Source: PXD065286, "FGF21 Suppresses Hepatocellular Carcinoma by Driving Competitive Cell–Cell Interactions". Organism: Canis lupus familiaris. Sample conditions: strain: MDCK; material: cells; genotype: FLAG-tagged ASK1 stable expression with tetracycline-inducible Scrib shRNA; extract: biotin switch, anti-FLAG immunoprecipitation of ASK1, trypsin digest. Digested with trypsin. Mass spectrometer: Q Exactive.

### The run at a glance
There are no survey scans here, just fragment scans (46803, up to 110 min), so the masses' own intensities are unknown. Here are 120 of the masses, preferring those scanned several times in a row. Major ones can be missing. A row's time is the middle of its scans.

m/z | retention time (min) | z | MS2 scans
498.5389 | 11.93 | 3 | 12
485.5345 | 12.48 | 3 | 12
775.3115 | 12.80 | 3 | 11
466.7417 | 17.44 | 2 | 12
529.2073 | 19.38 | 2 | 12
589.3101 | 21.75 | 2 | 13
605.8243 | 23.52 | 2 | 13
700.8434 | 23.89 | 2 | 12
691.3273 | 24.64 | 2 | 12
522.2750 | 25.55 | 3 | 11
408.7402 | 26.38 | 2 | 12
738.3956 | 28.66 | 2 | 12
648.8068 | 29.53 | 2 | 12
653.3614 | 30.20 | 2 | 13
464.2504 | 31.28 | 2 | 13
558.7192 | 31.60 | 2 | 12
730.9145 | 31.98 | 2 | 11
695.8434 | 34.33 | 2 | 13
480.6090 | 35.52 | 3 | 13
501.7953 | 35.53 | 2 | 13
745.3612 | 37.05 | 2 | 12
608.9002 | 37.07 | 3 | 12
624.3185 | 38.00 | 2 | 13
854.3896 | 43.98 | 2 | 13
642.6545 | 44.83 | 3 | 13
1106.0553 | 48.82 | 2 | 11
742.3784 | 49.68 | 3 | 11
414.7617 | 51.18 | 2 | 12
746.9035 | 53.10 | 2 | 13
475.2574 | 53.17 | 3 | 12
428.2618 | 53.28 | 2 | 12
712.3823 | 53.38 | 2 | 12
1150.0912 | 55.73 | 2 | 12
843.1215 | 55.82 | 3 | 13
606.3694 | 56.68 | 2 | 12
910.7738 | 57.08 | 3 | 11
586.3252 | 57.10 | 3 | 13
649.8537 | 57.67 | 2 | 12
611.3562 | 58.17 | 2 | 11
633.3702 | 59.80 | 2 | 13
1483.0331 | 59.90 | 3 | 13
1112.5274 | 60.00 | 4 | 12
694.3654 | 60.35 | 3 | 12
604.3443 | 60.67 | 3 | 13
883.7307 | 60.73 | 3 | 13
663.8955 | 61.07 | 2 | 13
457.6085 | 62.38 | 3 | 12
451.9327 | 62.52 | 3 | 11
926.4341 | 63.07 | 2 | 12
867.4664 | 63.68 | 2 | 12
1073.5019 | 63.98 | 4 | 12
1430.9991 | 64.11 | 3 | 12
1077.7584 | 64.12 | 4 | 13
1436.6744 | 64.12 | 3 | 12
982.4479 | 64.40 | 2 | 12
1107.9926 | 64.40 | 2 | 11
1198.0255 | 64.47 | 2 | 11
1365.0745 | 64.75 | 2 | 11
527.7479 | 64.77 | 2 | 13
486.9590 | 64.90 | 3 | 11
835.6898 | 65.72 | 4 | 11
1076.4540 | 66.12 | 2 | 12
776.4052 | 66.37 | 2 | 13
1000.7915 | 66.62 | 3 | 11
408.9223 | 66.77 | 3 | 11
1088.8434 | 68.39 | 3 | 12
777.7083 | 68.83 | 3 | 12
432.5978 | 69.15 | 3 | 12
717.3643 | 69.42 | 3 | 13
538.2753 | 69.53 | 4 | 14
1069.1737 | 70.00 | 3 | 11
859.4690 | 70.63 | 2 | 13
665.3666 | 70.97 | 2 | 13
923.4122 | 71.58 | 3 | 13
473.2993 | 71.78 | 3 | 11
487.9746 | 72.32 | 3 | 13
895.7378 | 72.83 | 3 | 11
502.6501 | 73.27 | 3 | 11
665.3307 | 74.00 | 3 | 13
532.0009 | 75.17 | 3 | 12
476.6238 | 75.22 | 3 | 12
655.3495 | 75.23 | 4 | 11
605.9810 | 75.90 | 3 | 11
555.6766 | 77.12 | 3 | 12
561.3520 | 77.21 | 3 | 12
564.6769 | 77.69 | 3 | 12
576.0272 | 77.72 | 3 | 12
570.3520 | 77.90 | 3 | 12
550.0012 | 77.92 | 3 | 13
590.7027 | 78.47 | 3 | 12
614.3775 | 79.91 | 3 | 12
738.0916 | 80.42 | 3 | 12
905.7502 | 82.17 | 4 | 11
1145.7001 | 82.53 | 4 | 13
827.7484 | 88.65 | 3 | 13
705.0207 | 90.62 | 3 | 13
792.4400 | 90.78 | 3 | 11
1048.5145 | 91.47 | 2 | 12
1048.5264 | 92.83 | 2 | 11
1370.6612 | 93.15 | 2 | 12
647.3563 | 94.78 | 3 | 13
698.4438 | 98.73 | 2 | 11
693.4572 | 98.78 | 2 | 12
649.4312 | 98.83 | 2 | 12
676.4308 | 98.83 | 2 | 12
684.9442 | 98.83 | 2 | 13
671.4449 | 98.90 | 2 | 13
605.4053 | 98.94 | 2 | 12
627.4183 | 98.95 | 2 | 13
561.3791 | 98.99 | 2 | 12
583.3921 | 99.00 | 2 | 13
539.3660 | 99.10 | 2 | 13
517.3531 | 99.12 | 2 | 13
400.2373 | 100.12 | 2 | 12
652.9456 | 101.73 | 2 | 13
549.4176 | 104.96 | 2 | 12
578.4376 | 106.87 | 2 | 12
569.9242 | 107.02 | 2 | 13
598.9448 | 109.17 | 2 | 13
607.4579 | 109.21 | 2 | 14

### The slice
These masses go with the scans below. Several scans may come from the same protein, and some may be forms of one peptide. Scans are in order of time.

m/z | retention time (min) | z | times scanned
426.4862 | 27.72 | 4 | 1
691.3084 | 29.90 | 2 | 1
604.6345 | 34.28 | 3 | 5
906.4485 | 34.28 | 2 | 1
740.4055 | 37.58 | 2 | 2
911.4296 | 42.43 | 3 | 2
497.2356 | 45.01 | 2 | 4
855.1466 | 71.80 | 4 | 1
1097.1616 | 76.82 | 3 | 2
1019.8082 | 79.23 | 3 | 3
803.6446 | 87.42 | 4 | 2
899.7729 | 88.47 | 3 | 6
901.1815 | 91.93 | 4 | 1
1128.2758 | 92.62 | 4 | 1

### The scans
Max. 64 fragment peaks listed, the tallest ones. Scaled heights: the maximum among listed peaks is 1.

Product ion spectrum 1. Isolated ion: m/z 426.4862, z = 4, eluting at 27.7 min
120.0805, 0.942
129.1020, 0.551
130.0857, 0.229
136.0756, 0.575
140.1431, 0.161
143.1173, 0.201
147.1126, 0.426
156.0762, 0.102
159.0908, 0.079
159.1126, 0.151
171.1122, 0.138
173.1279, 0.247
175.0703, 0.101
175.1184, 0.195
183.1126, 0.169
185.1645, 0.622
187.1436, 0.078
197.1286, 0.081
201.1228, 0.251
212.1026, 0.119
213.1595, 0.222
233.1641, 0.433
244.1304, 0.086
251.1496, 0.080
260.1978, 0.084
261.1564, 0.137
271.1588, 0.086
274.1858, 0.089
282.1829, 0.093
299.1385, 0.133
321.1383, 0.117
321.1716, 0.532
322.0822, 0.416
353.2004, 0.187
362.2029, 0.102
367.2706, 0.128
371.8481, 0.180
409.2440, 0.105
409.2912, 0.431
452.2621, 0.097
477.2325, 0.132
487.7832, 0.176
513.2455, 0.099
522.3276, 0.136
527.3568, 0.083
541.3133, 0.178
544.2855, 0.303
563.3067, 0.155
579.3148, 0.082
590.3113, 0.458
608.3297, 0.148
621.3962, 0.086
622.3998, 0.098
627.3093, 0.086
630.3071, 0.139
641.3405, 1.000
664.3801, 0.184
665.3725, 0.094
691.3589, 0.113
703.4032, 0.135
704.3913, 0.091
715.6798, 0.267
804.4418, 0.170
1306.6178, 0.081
Labelled peaks: 129.10 y1-H2O, 130.09 y1-NH3, 147.11 y1, 201.12 y2-NH3, 452.26 y8++, 487.78 y9++, 563.31 y5, 630.31 b6, 691.36 y6, 804.44 y7
Best match: SKVDEAVAVLQAHHAK
Est. probability: 0.90
From: Polyadenylate-binding protein (HEYL, A0A8C0NXJ6)

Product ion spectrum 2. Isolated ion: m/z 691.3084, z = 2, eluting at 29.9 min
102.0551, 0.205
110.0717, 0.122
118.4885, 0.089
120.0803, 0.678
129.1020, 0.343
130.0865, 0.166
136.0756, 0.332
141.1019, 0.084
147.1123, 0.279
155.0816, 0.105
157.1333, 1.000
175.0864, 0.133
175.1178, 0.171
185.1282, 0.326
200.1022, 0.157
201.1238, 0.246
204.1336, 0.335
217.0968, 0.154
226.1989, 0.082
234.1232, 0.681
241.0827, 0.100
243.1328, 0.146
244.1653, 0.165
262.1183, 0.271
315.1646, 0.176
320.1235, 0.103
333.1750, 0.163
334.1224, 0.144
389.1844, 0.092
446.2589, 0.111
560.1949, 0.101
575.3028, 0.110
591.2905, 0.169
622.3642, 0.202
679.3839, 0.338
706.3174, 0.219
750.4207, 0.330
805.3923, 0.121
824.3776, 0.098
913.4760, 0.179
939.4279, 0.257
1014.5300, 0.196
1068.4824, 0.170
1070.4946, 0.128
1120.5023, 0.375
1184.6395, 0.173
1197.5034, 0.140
Labelled peaks: 102.06 immonium E, 120.08 immonium F, 129.10 y1-H2O, 130.09 y1-NH3, 147.11 y1, 234.12 a2, 262.12 b2, 560.19 b5-NH3, 591.29 y5, 706.32 y6, 805.39 y7, 1120.50 y10
Best match: NFGEEVDDESLK
Est. probability: 0.90
From: Polyadenylate-binding protein (HEYL, A0A8C0NXJ6)

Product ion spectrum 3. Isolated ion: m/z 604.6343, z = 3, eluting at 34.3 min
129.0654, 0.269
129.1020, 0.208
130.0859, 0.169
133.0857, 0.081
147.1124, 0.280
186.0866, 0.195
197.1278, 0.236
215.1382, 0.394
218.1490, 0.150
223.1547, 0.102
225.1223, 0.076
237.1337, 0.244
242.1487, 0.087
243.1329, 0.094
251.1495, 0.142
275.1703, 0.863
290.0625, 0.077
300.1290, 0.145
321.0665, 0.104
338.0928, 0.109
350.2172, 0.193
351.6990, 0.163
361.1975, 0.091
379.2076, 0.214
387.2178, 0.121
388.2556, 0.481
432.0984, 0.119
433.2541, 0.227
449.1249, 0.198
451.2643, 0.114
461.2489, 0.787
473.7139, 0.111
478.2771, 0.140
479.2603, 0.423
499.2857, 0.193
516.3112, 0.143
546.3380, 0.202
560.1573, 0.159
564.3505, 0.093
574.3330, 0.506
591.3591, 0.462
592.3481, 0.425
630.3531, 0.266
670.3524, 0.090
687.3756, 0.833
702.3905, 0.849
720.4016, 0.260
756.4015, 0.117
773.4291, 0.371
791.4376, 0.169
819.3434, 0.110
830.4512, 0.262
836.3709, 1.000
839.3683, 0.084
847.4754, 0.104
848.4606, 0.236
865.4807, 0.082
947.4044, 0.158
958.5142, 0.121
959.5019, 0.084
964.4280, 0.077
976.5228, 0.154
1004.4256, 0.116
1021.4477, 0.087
Labelled peaks: 129.07 internal AG, 129.10 y1-H2O, 130.09 y1-NH3, 147.11 y1, 186.09 internal GQ, 215.14 a2, 218.15 y2, 223.15 internal HL-CO, 225.12 b2-H2O, 237.13 internal VH, 242.15 internal LQ, 243.13 b2, 251.15 internal HL, 275.17 y3, 300.13 internal GNQ, 321.07 internal C[+45.9877]GN, 350.22 internal IVH, 351.70 b6-H2O++, 379.21 internal HLQ, 387.22 b7-H2O++, 388.26 y4, 449.12 internal QC[+45.9877]GN, 451.26 a4, 461.25 b4-H2O, 478.28 internal VHLQ, 479.26 b4, 499.29 y5-NH3, 516.31 y5, 564.35 a5, 574.33 b5-H2O, 592.35 b5, 630.35 y6, 670.35 y7-NH3, 687.38 y7, 702.39 b6-H2O, 720.40 b6, 773.43 b7-H2O, 791.44 b7, 819.34 y8-NH3, 830.45 b8-H2O, 836.37 y8, 848.46 b8, 947.40 y9-NH3, 958.51 b9-H2O, 964.43 y9, 976.52 b9, 1004.43 y10-NH3, 1021.45 y10
Best match: EIVHLQAGQC[+45.9877]GNQIGAK
Est. probability: 0.45
Alternative assignments: EIVHIQAGQC[+45.9877]GNQIGAK - 0.45
From: Tubulin beta chain (TUBB, A0A8I3MY05)

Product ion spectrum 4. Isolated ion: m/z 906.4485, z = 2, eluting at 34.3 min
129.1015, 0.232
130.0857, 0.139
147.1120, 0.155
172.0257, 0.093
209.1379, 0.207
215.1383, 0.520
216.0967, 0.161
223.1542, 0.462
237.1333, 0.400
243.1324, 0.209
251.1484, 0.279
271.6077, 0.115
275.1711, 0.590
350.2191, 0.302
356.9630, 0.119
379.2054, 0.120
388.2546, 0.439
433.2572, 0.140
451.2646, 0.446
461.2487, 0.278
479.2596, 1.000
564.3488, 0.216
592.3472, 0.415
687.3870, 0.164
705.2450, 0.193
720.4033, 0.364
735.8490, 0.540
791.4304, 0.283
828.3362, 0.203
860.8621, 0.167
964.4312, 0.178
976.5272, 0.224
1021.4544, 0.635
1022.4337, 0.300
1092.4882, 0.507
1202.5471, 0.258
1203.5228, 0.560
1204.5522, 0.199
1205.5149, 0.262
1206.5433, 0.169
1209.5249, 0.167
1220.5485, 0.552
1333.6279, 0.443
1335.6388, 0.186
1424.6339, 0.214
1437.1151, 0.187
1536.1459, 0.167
Labelled peaks: 129.10 y1-H2O, 130.09 y1-NH3, 147.11 y1, 209.14 internal VH-CO, 215.14 a2, 223.15 internal HL-CO, 237.13 internal VH, 243.13 b2, 251.15 internal HL, 275.17 y3, 350.22 internal IVH, 379.21 internal HLQ, 388.25 y4, 451.26 a4, 461.25 b4-H2O, 479.26 b4, 564.35 a5, 592.35 b5, 720.40 b6, 735.85 y14++, 791.43 b7, 964.43 y9, 976.53 b9, 1021.45 y10, 1092.49 y11, 1203.52 y12-NH3, 1220.55 y12, 1333.63 y13, 1424.63 b13
Best match: EIVHLQAGQC[+45.9877]GNQIGAK
Est. probability: 0.45
Alternative assignments: EIVHIQAGQC[+45.9877]GNQIGAK - 0.45
From: Tubulin beta chain (TUBB, A0A8I3MY05)

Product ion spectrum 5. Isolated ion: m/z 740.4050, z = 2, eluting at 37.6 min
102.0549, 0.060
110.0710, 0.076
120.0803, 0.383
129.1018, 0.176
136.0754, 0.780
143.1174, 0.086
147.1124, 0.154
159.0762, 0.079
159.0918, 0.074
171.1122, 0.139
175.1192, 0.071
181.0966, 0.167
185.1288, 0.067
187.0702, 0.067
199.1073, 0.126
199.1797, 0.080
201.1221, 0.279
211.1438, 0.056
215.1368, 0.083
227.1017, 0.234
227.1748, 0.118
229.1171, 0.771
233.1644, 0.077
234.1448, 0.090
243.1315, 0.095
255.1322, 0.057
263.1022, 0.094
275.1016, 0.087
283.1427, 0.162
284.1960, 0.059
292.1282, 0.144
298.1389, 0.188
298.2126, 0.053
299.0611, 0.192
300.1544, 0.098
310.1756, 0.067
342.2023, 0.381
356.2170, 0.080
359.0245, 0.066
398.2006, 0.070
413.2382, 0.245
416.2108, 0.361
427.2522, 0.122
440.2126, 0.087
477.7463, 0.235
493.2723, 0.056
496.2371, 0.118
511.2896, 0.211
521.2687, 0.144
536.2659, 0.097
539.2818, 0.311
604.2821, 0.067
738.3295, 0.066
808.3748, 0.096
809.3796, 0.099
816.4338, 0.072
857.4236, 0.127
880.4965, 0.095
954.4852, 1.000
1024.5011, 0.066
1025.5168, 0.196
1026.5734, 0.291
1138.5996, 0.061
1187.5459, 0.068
Labelled peaks: 102.05 immonium E, 129.10 y1-H2O, 147.11 y1, 201.12 a2, 229.12 b2, 298.21 internal ILA, 342.20 b3, 356.22 internal EIL, 398.20 y4-H2O, 416.21 y4, 427.25 internal EILA, 440.21 internal PPTGS, 477.75 y10++, 539.28 internal PPTGSV, 857.42 y9, 954.49 y10, 1025.52 y11, 1138.60 y12
Best match: VEILAPPTGSVPGDK
Est. probability: 0.99
From: Aminoacyl tRNA synthetase complex interacting multifunctional protein 1 (AIMP1, A0A8C0TB88)

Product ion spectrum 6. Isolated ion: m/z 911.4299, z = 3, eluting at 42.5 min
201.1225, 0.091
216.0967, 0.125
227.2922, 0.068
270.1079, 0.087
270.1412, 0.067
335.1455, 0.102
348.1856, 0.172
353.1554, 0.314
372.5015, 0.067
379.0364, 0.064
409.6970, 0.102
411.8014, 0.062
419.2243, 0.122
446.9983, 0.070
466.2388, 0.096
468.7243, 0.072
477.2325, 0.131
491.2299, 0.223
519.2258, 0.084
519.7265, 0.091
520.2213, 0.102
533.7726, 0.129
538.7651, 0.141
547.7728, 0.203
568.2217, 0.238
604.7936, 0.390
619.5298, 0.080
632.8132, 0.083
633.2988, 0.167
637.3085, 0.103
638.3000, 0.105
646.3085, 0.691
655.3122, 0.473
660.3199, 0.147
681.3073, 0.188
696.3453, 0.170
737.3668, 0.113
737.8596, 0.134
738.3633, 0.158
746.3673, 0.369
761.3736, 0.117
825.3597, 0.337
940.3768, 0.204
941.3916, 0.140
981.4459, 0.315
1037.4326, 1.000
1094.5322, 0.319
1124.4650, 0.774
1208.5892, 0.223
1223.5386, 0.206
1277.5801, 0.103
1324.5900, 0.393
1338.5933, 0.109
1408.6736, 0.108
Labelled peaks: 201.12 internal TV, 216.10 b2, 270.11 internal PDG, 335.15 b3-H2O, 348.19 y4, 353.16 b3, 409.70 b8++, 419.22 y5, 466.24 b4, 491.23 b9++, 519.23 y11++, 519.73 y11++ iso1, 538.77 b10-H2O++, 547.77 b10++, 568.22 y6, 604.79 b11++, 646.31 b12-H2O++, 655.31 b12++, 660.32 b6, 681.31 y7, 696.35 b13-NH3++, 746.37 b14-H2O++, 761.37 b7, 825.36 y9, 940.38 y10, 981.45 b9, 1037.43 y11, 1094.53 b10, 1124.47 y12, 1208.59 b11, 1223.54 y13, 1324.59 y14, 1408.67 b13
Best match: TNHIGHTGYLNTVTVSPDGSLC[+45.9877]ASGGK
Est. probability: 0.90
From: Small ribosomal subunit protein RACK1 (A0A8C0S2L9)

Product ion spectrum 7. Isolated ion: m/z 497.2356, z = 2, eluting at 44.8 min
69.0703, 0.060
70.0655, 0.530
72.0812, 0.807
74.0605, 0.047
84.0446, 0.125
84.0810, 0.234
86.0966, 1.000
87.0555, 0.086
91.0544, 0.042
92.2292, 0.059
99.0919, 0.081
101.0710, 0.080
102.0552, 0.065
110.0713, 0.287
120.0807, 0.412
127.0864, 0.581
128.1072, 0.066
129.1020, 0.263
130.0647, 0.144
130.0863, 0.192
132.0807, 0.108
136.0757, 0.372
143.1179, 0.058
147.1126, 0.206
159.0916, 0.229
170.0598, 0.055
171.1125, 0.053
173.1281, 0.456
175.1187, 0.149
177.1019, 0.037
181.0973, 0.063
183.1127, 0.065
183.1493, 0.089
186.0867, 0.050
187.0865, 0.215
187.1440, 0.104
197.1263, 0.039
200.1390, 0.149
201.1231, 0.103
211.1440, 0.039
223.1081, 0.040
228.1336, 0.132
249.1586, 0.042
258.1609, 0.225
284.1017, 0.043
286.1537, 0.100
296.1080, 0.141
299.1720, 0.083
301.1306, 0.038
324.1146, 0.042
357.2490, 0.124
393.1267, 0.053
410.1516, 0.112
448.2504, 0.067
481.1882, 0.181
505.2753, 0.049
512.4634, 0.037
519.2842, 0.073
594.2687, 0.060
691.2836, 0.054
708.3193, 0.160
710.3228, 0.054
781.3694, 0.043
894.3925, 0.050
Labelled peaks: 72.08 immonium V, 84.08 immonium K-NH3, 86.10 immonium L/I, 87.06 immonium N, 129.10 y1-H2O, 130.09 y1-NH3, 147.11 y1, 159.09 immonium W, 258.16 a2, 286.15 b2, 296.11 y2, 299.17 internal NLA, 393.13 y3-NH3, 410.15 y3, 481.19 y4, 594.27 y5, 691.28 y6-NH3, 708.32 y6, 894.39 y7
Best match: VWNLANC[+45.9877]K
Est. probability: 0.90
From: Small ribosomal subunit protein RACK1 (A0A8C0S2L9)

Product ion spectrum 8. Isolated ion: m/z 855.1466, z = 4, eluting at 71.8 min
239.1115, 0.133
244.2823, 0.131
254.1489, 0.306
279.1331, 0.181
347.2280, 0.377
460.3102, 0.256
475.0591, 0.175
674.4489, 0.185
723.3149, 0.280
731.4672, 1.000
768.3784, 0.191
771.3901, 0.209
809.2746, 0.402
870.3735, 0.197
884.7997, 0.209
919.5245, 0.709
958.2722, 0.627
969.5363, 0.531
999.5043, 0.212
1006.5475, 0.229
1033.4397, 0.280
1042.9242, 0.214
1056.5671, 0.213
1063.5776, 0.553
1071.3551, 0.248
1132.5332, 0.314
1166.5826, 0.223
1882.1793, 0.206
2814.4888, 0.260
Labelled peaks: 239.11 internal TH, 347.23 y3, 460.31 y4, 674.45 y6, 731.47 y7, 809.27 b7, 919.52 y9, 958.27 b8, 999.50 y21-NH3++, 1006.55 y10, 1063.58 y11, 1071.36 b9
Best match: KEAESC[+45.9877]DC[+45.9877]LQGFQLTHSLGGGTGSGMGTLLISK
Est. probability: 0.90
From: Tubulin beta chain (TUBB, A0A8I3MY05)

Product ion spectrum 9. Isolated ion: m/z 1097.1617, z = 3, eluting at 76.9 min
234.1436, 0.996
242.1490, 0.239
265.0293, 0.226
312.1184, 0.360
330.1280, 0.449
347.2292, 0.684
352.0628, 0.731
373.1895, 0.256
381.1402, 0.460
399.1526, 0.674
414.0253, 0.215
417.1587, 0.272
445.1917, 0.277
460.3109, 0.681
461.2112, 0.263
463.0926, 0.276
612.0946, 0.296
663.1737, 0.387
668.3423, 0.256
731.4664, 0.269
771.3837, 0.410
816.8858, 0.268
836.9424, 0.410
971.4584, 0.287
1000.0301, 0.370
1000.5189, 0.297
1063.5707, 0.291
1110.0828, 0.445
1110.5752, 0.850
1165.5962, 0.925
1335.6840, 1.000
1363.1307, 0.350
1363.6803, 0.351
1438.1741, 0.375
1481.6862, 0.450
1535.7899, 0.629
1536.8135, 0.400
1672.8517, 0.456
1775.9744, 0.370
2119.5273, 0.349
Against scan 8, the neutral mass is about 128.09 Da lighter. Recurring here: scan 8's y3, y4, y7 and y11.
Labelled peaks: 234.14 y2, 242.15 internal LQ, 265.03 internal C[+45.9877]D, 312.12 b3-H2O, 330.13 b3, 347.23 y3, 352.06 internal SC[+45.9877]D, 399.15 b4-H2O, 414.03 internal C[+45.9877]DC[+45.9877], 417.16 b4, 460.31 y4, 461.21 internal QGFQ, 663.17 b6-H2O, 668.34 y15++, 731.47 y7, 836.94 y18++, 1063.57 y11, 1110.08 y23++, 1110.58 y23++ iso1, 1165.60 y24-NH3++, 1335.68 y15, 1535.79 y17, 1672.85 y18
Best match: EAESC[+45.9877]DC[+45.9877]LQGFQLTHSLGGGTGSGMGTLLISK
Est. probability: 0.90
From: Tubulin beta chain (TUBB, A0A8I3MY05)

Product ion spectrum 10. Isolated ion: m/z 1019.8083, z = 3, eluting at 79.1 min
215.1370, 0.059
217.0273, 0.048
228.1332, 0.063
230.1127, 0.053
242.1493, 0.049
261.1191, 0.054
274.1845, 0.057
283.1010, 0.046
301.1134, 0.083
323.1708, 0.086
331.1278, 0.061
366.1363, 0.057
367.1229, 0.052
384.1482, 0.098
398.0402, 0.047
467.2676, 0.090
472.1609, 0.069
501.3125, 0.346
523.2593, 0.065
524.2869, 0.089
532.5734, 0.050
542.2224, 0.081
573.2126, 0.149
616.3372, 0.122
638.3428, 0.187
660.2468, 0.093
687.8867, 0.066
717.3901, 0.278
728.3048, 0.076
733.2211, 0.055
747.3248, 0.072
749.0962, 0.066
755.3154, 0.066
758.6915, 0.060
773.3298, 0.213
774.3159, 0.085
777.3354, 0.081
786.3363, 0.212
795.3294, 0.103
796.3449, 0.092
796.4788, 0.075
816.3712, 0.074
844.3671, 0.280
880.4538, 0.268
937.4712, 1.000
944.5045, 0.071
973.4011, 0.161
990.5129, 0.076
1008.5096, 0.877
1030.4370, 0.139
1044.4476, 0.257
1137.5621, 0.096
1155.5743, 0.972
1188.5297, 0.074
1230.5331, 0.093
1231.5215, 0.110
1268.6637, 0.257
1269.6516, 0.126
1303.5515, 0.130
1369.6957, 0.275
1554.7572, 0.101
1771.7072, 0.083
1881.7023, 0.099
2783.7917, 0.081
Labelled peaks: 215.14 internal TL, 228.13 internal NL, 230.11 internal QT, 274.18 y2, 301.11 internal DGQ, 323.17 internal PPQ, 501.31 y4, 523.26 b5, 573.21 internal PPQC[+45.9877]T, 616.34 y5, 660.25 internal PPQC[+45.9877]TS, 717.39 y6, 880.45 y7, 937.47 y8, 973.40 b9, 990.51 y9-H2O, 1008.51 y9, 1044.45 b10, 1137.56 y10-H2O, 1155.57 y10, 1230.53 b11, 1268.66 y11, 1369.70 y12, 1771.71 b17-H2O
Best match: AEPPQC[+45.9877]TSLAWSADGQTLFAGYTDNLVR
Est. probability: 0.90
From: Small ribosomal subunit protein RACK1 (A0A8C0S2L9)

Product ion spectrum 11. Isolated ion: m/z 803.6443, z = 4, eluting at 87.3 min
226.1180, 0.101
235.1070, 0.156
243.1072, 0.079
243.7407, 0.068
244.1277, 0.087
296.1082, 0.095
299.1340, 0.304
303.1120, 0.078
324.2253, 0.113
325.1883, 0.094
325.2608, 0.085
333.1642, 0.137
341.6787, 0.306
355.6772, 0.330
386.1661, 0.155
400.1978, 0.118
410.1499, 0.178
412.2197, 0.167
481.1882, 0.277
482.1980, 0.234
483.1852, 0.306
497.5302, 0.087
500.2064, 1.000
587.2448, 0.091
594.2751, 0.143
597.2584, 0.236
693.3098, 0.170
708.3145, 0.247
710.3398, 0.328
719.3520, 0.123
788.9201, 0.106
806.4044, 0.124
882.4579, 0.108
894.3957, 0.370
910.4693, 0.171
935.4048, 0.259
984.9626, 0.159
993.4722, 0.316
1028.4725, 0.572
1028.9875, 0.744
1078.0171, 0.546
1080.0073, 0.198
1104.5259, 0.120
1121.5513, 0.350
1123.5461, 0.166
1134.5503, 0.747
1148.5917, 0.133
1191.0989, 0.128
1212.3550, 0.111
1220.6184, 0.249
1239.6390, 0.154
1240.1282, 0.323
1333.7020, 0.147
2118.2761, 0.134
Against scan 7, this peptide measures about 2218.09 Da heavier. Shared peaks include scan 7's y2, y3, y4, y5, y6 and y7.
Labelled peaks: 235.11 b2, 244.13 internal DK, 296.11 y2, 299.13 internal SPN, 324.23 internal PII, 325.19 internal NPI, 386.17 internal SPNS, 400.20 internal VWN, 410.15 y3, 412.22 internal SNPI, 481.19 y4, 500.21 internal PNSSN, 594.28 y5, 597.26 internal PNSSNP, 708.31 y6, 788.92 y13++, 894.40 y7, 910.47 y15++, 984.96 y16++, 993.47 y8, 1028.47 y17++, 1078.02 y18++, 1104.53 y9-NH3, 1121.55 y9, 1134.55 y19++, 1191.10 y20++, 1220.62 y10, 1239.64 y21++, 1333.70 y11
Best match: FSPNSSNPIIVSC[+45.9877]GWDKLVKVWNLANC[+45.9877]K
Est. probability: 0.90
From: Small ribosomal subunit protein RACK1 (A0A8C0S2L9)

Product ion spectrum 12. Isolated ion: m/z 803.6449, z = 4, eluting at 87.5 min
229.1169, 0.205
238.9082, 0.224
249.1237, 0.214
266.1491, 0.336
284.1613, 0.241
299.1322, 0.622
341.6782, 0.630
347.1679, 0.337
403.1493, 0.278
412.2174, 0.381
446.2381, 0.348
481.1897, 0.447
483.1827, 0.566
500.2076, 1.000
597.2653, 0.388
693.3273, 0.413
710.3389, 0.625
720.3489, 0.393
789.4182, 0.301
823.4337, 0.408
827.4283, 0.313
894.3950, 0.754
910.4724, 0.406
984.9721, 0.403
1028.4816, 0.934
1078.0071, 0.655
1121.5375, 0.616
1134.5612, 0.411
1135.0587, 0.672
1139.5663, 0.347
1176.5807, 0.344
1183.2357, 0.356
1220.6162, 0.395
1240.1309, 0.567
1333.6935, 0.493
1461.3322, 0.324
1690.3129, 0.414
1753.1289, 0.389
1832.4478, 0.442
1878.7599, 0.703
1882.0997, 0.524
The same precursor as scan 11 and at about the same time. Recurring here: scan 11's y9, y10, y11, y15++, y16++, y17++, y18++ and y19++.
Labelled peaks: 299.13 internal SPN, 412.22 internal SNPI, 481.19 y4, 500.21 internal PNSSN, 597.27 internal PNSSNP, 894.40 y7, 910.47 y15++, 984.97 y16++, 1028.48 y17++, 1078.01 y18++, 1121.54 y9, 1134.56 y19++, 1135.06 y19++ iso1, 1139.57 b11-NH3, 1220.62 y10, 1333.69 y11
Best match: FSPNSSNPIIVSC[+45.9877]GWDKLVKVWNLANC[+45.9877]K
Est. probability: 0.90
From: Small ribosomal subunit protein RACK1 (A0A8C0S2L9)

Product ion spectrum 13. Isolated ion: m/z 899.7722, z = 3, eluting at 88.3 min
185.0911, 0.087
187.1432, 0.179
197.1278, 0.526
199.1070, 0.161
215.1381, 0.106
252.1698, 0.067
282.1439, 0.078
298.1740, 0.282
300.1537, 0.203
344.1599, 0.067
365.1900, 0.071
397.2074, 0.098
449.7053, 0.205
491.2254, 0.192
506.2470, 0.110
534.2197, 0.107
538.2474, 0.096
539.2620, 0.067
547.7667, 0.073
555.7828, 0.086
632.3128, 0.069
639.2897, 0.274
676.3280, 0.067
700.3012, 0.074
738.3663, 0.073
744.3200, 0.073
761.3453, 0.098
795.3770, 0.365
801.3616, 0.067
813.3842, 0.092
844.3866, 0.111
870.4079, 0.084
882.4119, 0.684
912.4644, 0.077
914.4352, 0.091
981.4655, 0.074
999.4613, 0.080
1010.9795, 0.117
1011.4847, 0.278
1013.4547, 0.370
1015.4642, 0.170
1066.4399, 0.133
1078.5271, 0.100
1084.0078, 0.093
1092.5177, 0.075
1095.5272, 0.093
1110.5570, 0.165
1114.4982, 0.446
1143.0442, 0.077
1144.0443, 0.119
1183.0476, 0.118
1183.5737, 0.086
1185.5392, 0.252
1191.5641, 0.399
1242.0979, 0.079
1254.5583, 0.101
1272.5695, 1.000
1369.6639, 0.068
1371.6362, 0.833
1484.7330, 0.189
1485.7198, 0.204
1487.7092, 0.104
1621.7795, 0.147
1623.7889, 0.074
Labelled peaks: 187.14 a2, 197.13 b2-H2O, 199.11 internal TP, 215.14 b2, 282.14 internal TTP-H2O, 298.17 b3-H2O, 300.15 internal TTP, 365.19 internal LNH, 534.22 internal PTYGD, 538.25 y4, 639.29 y5, 738.37 y6, 795.38 y7, 882.41 y8, 1010.98 y19++, 1011.48 y19++ iso1, 1013.45 y9, 1084.01 y20-NH3++, 1092.52 y20++, 1114.50 y10, 1143.04 y21++, 1183.05 y22-NH3++, 1185.54 y11, 1191.56 y22++, 1242.10 y23++, 1254.56 y12-H2O, 1272.57 y12, 1371.64 y13, 1484.73 y14, 1621.78 y15
Best match: LTTPTYGDLNHLVSATMSGVTTC[+45.9877]LR
Est. probability: 0.90
From: Tubulin beta chain (TUBB, A0A8I3MY05)

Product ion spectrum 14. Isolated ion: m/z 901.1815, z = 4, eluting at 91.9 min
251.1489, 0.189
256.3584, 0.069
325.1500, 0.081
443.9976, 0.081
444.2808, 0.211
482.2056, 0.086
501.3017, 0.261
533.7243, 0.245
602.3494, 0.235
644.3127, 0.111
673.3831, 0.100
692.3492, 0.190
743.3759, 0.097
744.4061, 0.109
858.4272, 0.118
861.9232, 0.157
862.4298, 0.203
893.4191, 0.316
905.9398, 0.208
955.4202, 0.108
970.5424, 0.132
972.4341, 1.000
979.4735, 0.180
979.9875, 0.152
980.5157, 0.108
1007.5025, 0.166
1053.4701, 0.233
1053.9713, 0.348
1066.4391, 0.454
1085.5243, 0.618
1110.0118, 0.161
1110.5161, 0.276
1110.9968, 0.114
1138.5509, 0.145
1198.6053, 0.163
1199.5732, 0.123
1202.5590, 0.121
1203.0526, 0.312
Labelled peaks: 251.15 b2, 444.28 y4, 501.30 y5, 602.35 y6, 673.38 y7, 692.35 b13++, 743.38 b6, 861.92 y15++, 862.43 y15++ iso1, 893.42 y9, 972.43 b9, 1053.47 y18++, 1053.97 y18++ iso1, 1085.52 b10, 1110.01 y19++, 1110.52 y19++ iso1, 1198.61 b11, 1202.56 y21++, 1203.05 y21++ iso1
Best match: HLYTLDGGDIINALC[+45.9877]FSPNRYWLC[+45.9877]AATGPSIK
Est. probability: 0.90
From: Small ribosomal subunit protein RACK1 (A0A8C0S2L9)

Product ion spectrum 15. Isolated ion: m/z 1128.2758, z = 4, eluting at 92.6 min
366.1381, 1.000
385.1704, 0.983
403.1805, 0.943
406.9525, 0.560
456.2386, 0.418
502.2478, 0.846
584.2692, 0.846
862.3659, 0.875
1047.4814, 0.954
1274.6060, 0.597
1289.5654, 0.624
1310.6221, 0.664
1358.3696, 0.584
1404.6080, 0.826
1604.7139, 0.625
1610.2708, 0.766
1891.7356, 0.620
Labelled peaks: 385.17 b4-H2O, 403.18 b4, 502.25 b5, 584.27 y4, 862.37 y6, 1289.57 y10, 1404.61 y11, 1604.71 y13
Best match: VSDTVVEPYNATLSVHQLVENTDETYSIDNEALYDIC[+45.9877]FR with an M+1 precursor
Est. probability: 0.60
Alternative assignments: none of these - 0.40
From: a variant or close relative of Tubulin beta chain (TUBB, A0A8I3MY05), if the peptide is right

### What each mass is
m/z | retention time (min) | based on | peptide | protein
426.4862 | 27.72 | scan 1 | SKVDEAVAVLQAHHAK | HEYL
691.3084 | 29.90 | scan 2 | NFGEEVDDESLK | HEYL
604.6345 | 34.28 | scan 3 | EIVHLQAGQC[+45.9877]GNQIGAK (I or L uncertain) | TUBB
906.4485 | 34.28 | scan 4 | EIVHLQAGQC[+45.9877]GNQIGAK (I or L uncertain) | TUBB
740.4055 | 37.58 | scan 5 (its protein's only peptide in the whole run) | VEILAPPTGSVPGDK | AIMP1 (rests on one peptide)
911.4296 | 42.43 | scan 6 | TNHIGHTGYLNTVTVSPDGSLC[+45.9877]ASGGK | Small ribosomal subunit protein RACK1 (A0A8C0S2L9)
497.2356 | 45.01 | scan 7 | VWNLANC[+45.9877]K | Small ribosomal subunit protein RACK1 (A0A8C0S2L9)
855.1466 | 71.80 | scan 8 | KEAESC[+45.9877]DC[+45.9877]LQGFQLTHSLGGGTGSGMGTLLISK | TUBB
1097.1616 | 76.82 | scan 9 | EAESC[+45.9877]DC[+45.9877]LQGFQLTHSLGGGTGSGMGTLLISK | TUBB
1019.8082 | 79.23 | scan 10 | AEPPQC[+45.9877]TSLAWSADGQTLFAGYTDNLVR | Small ribosomal subunit protein RACK1 (A0A8C0S2L9)
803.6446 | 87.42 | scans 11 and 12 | FSPNSSNPIIVSC[+45.9877]GWDKLVKVWNLANC[+45.9877]K | Small ribosomal subunit protein RACK1 (A0A8C0S2L9)
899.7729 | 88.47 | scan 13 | LTTPTYGDLNHLVSATMSGVTTC[+45.9877]LR | TUBB
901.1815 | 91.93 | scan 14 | HLYTLDGGDIINALC[+45.9877]FSPNRYWLC[+45.9877]AATGPSIK | Small ribosomal subunit protein RACK1 (A0A8C0S2L9)
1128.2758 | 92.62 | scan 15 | VSDTVVEPYNATLSVHQLVENTDETYSIDNEALYDIC[+45.9877]FR with an M+1 precursor (uncertain) | a variant or close relative of TUBB, if the peptide is right

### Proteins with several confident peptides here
- Scans 1 and 2: 2 peptides of Polyadenylate-binding protein (HEYL, A0A8C0NXJ6). These scans cover residues 197-208 and 629-644 of its 659 residues.
- Scans 3, 4, 8, 9 and 13: 4 peptides of Tubulin beta chain (TUBB, A0A8I3MY05). These scans cover residues 3-19, 122-154 and 217-241 of its 449 residues. Scan 15 may belong here too.
- Scans 6, 7, 10, 11, 12 and 14: 5 peptides of Small ribosomal subunit protein RACK1 (A0A8C0S2L9). These scans cover residues 446-473, 476-502, 516-547 and 571-598 of its 607 residues.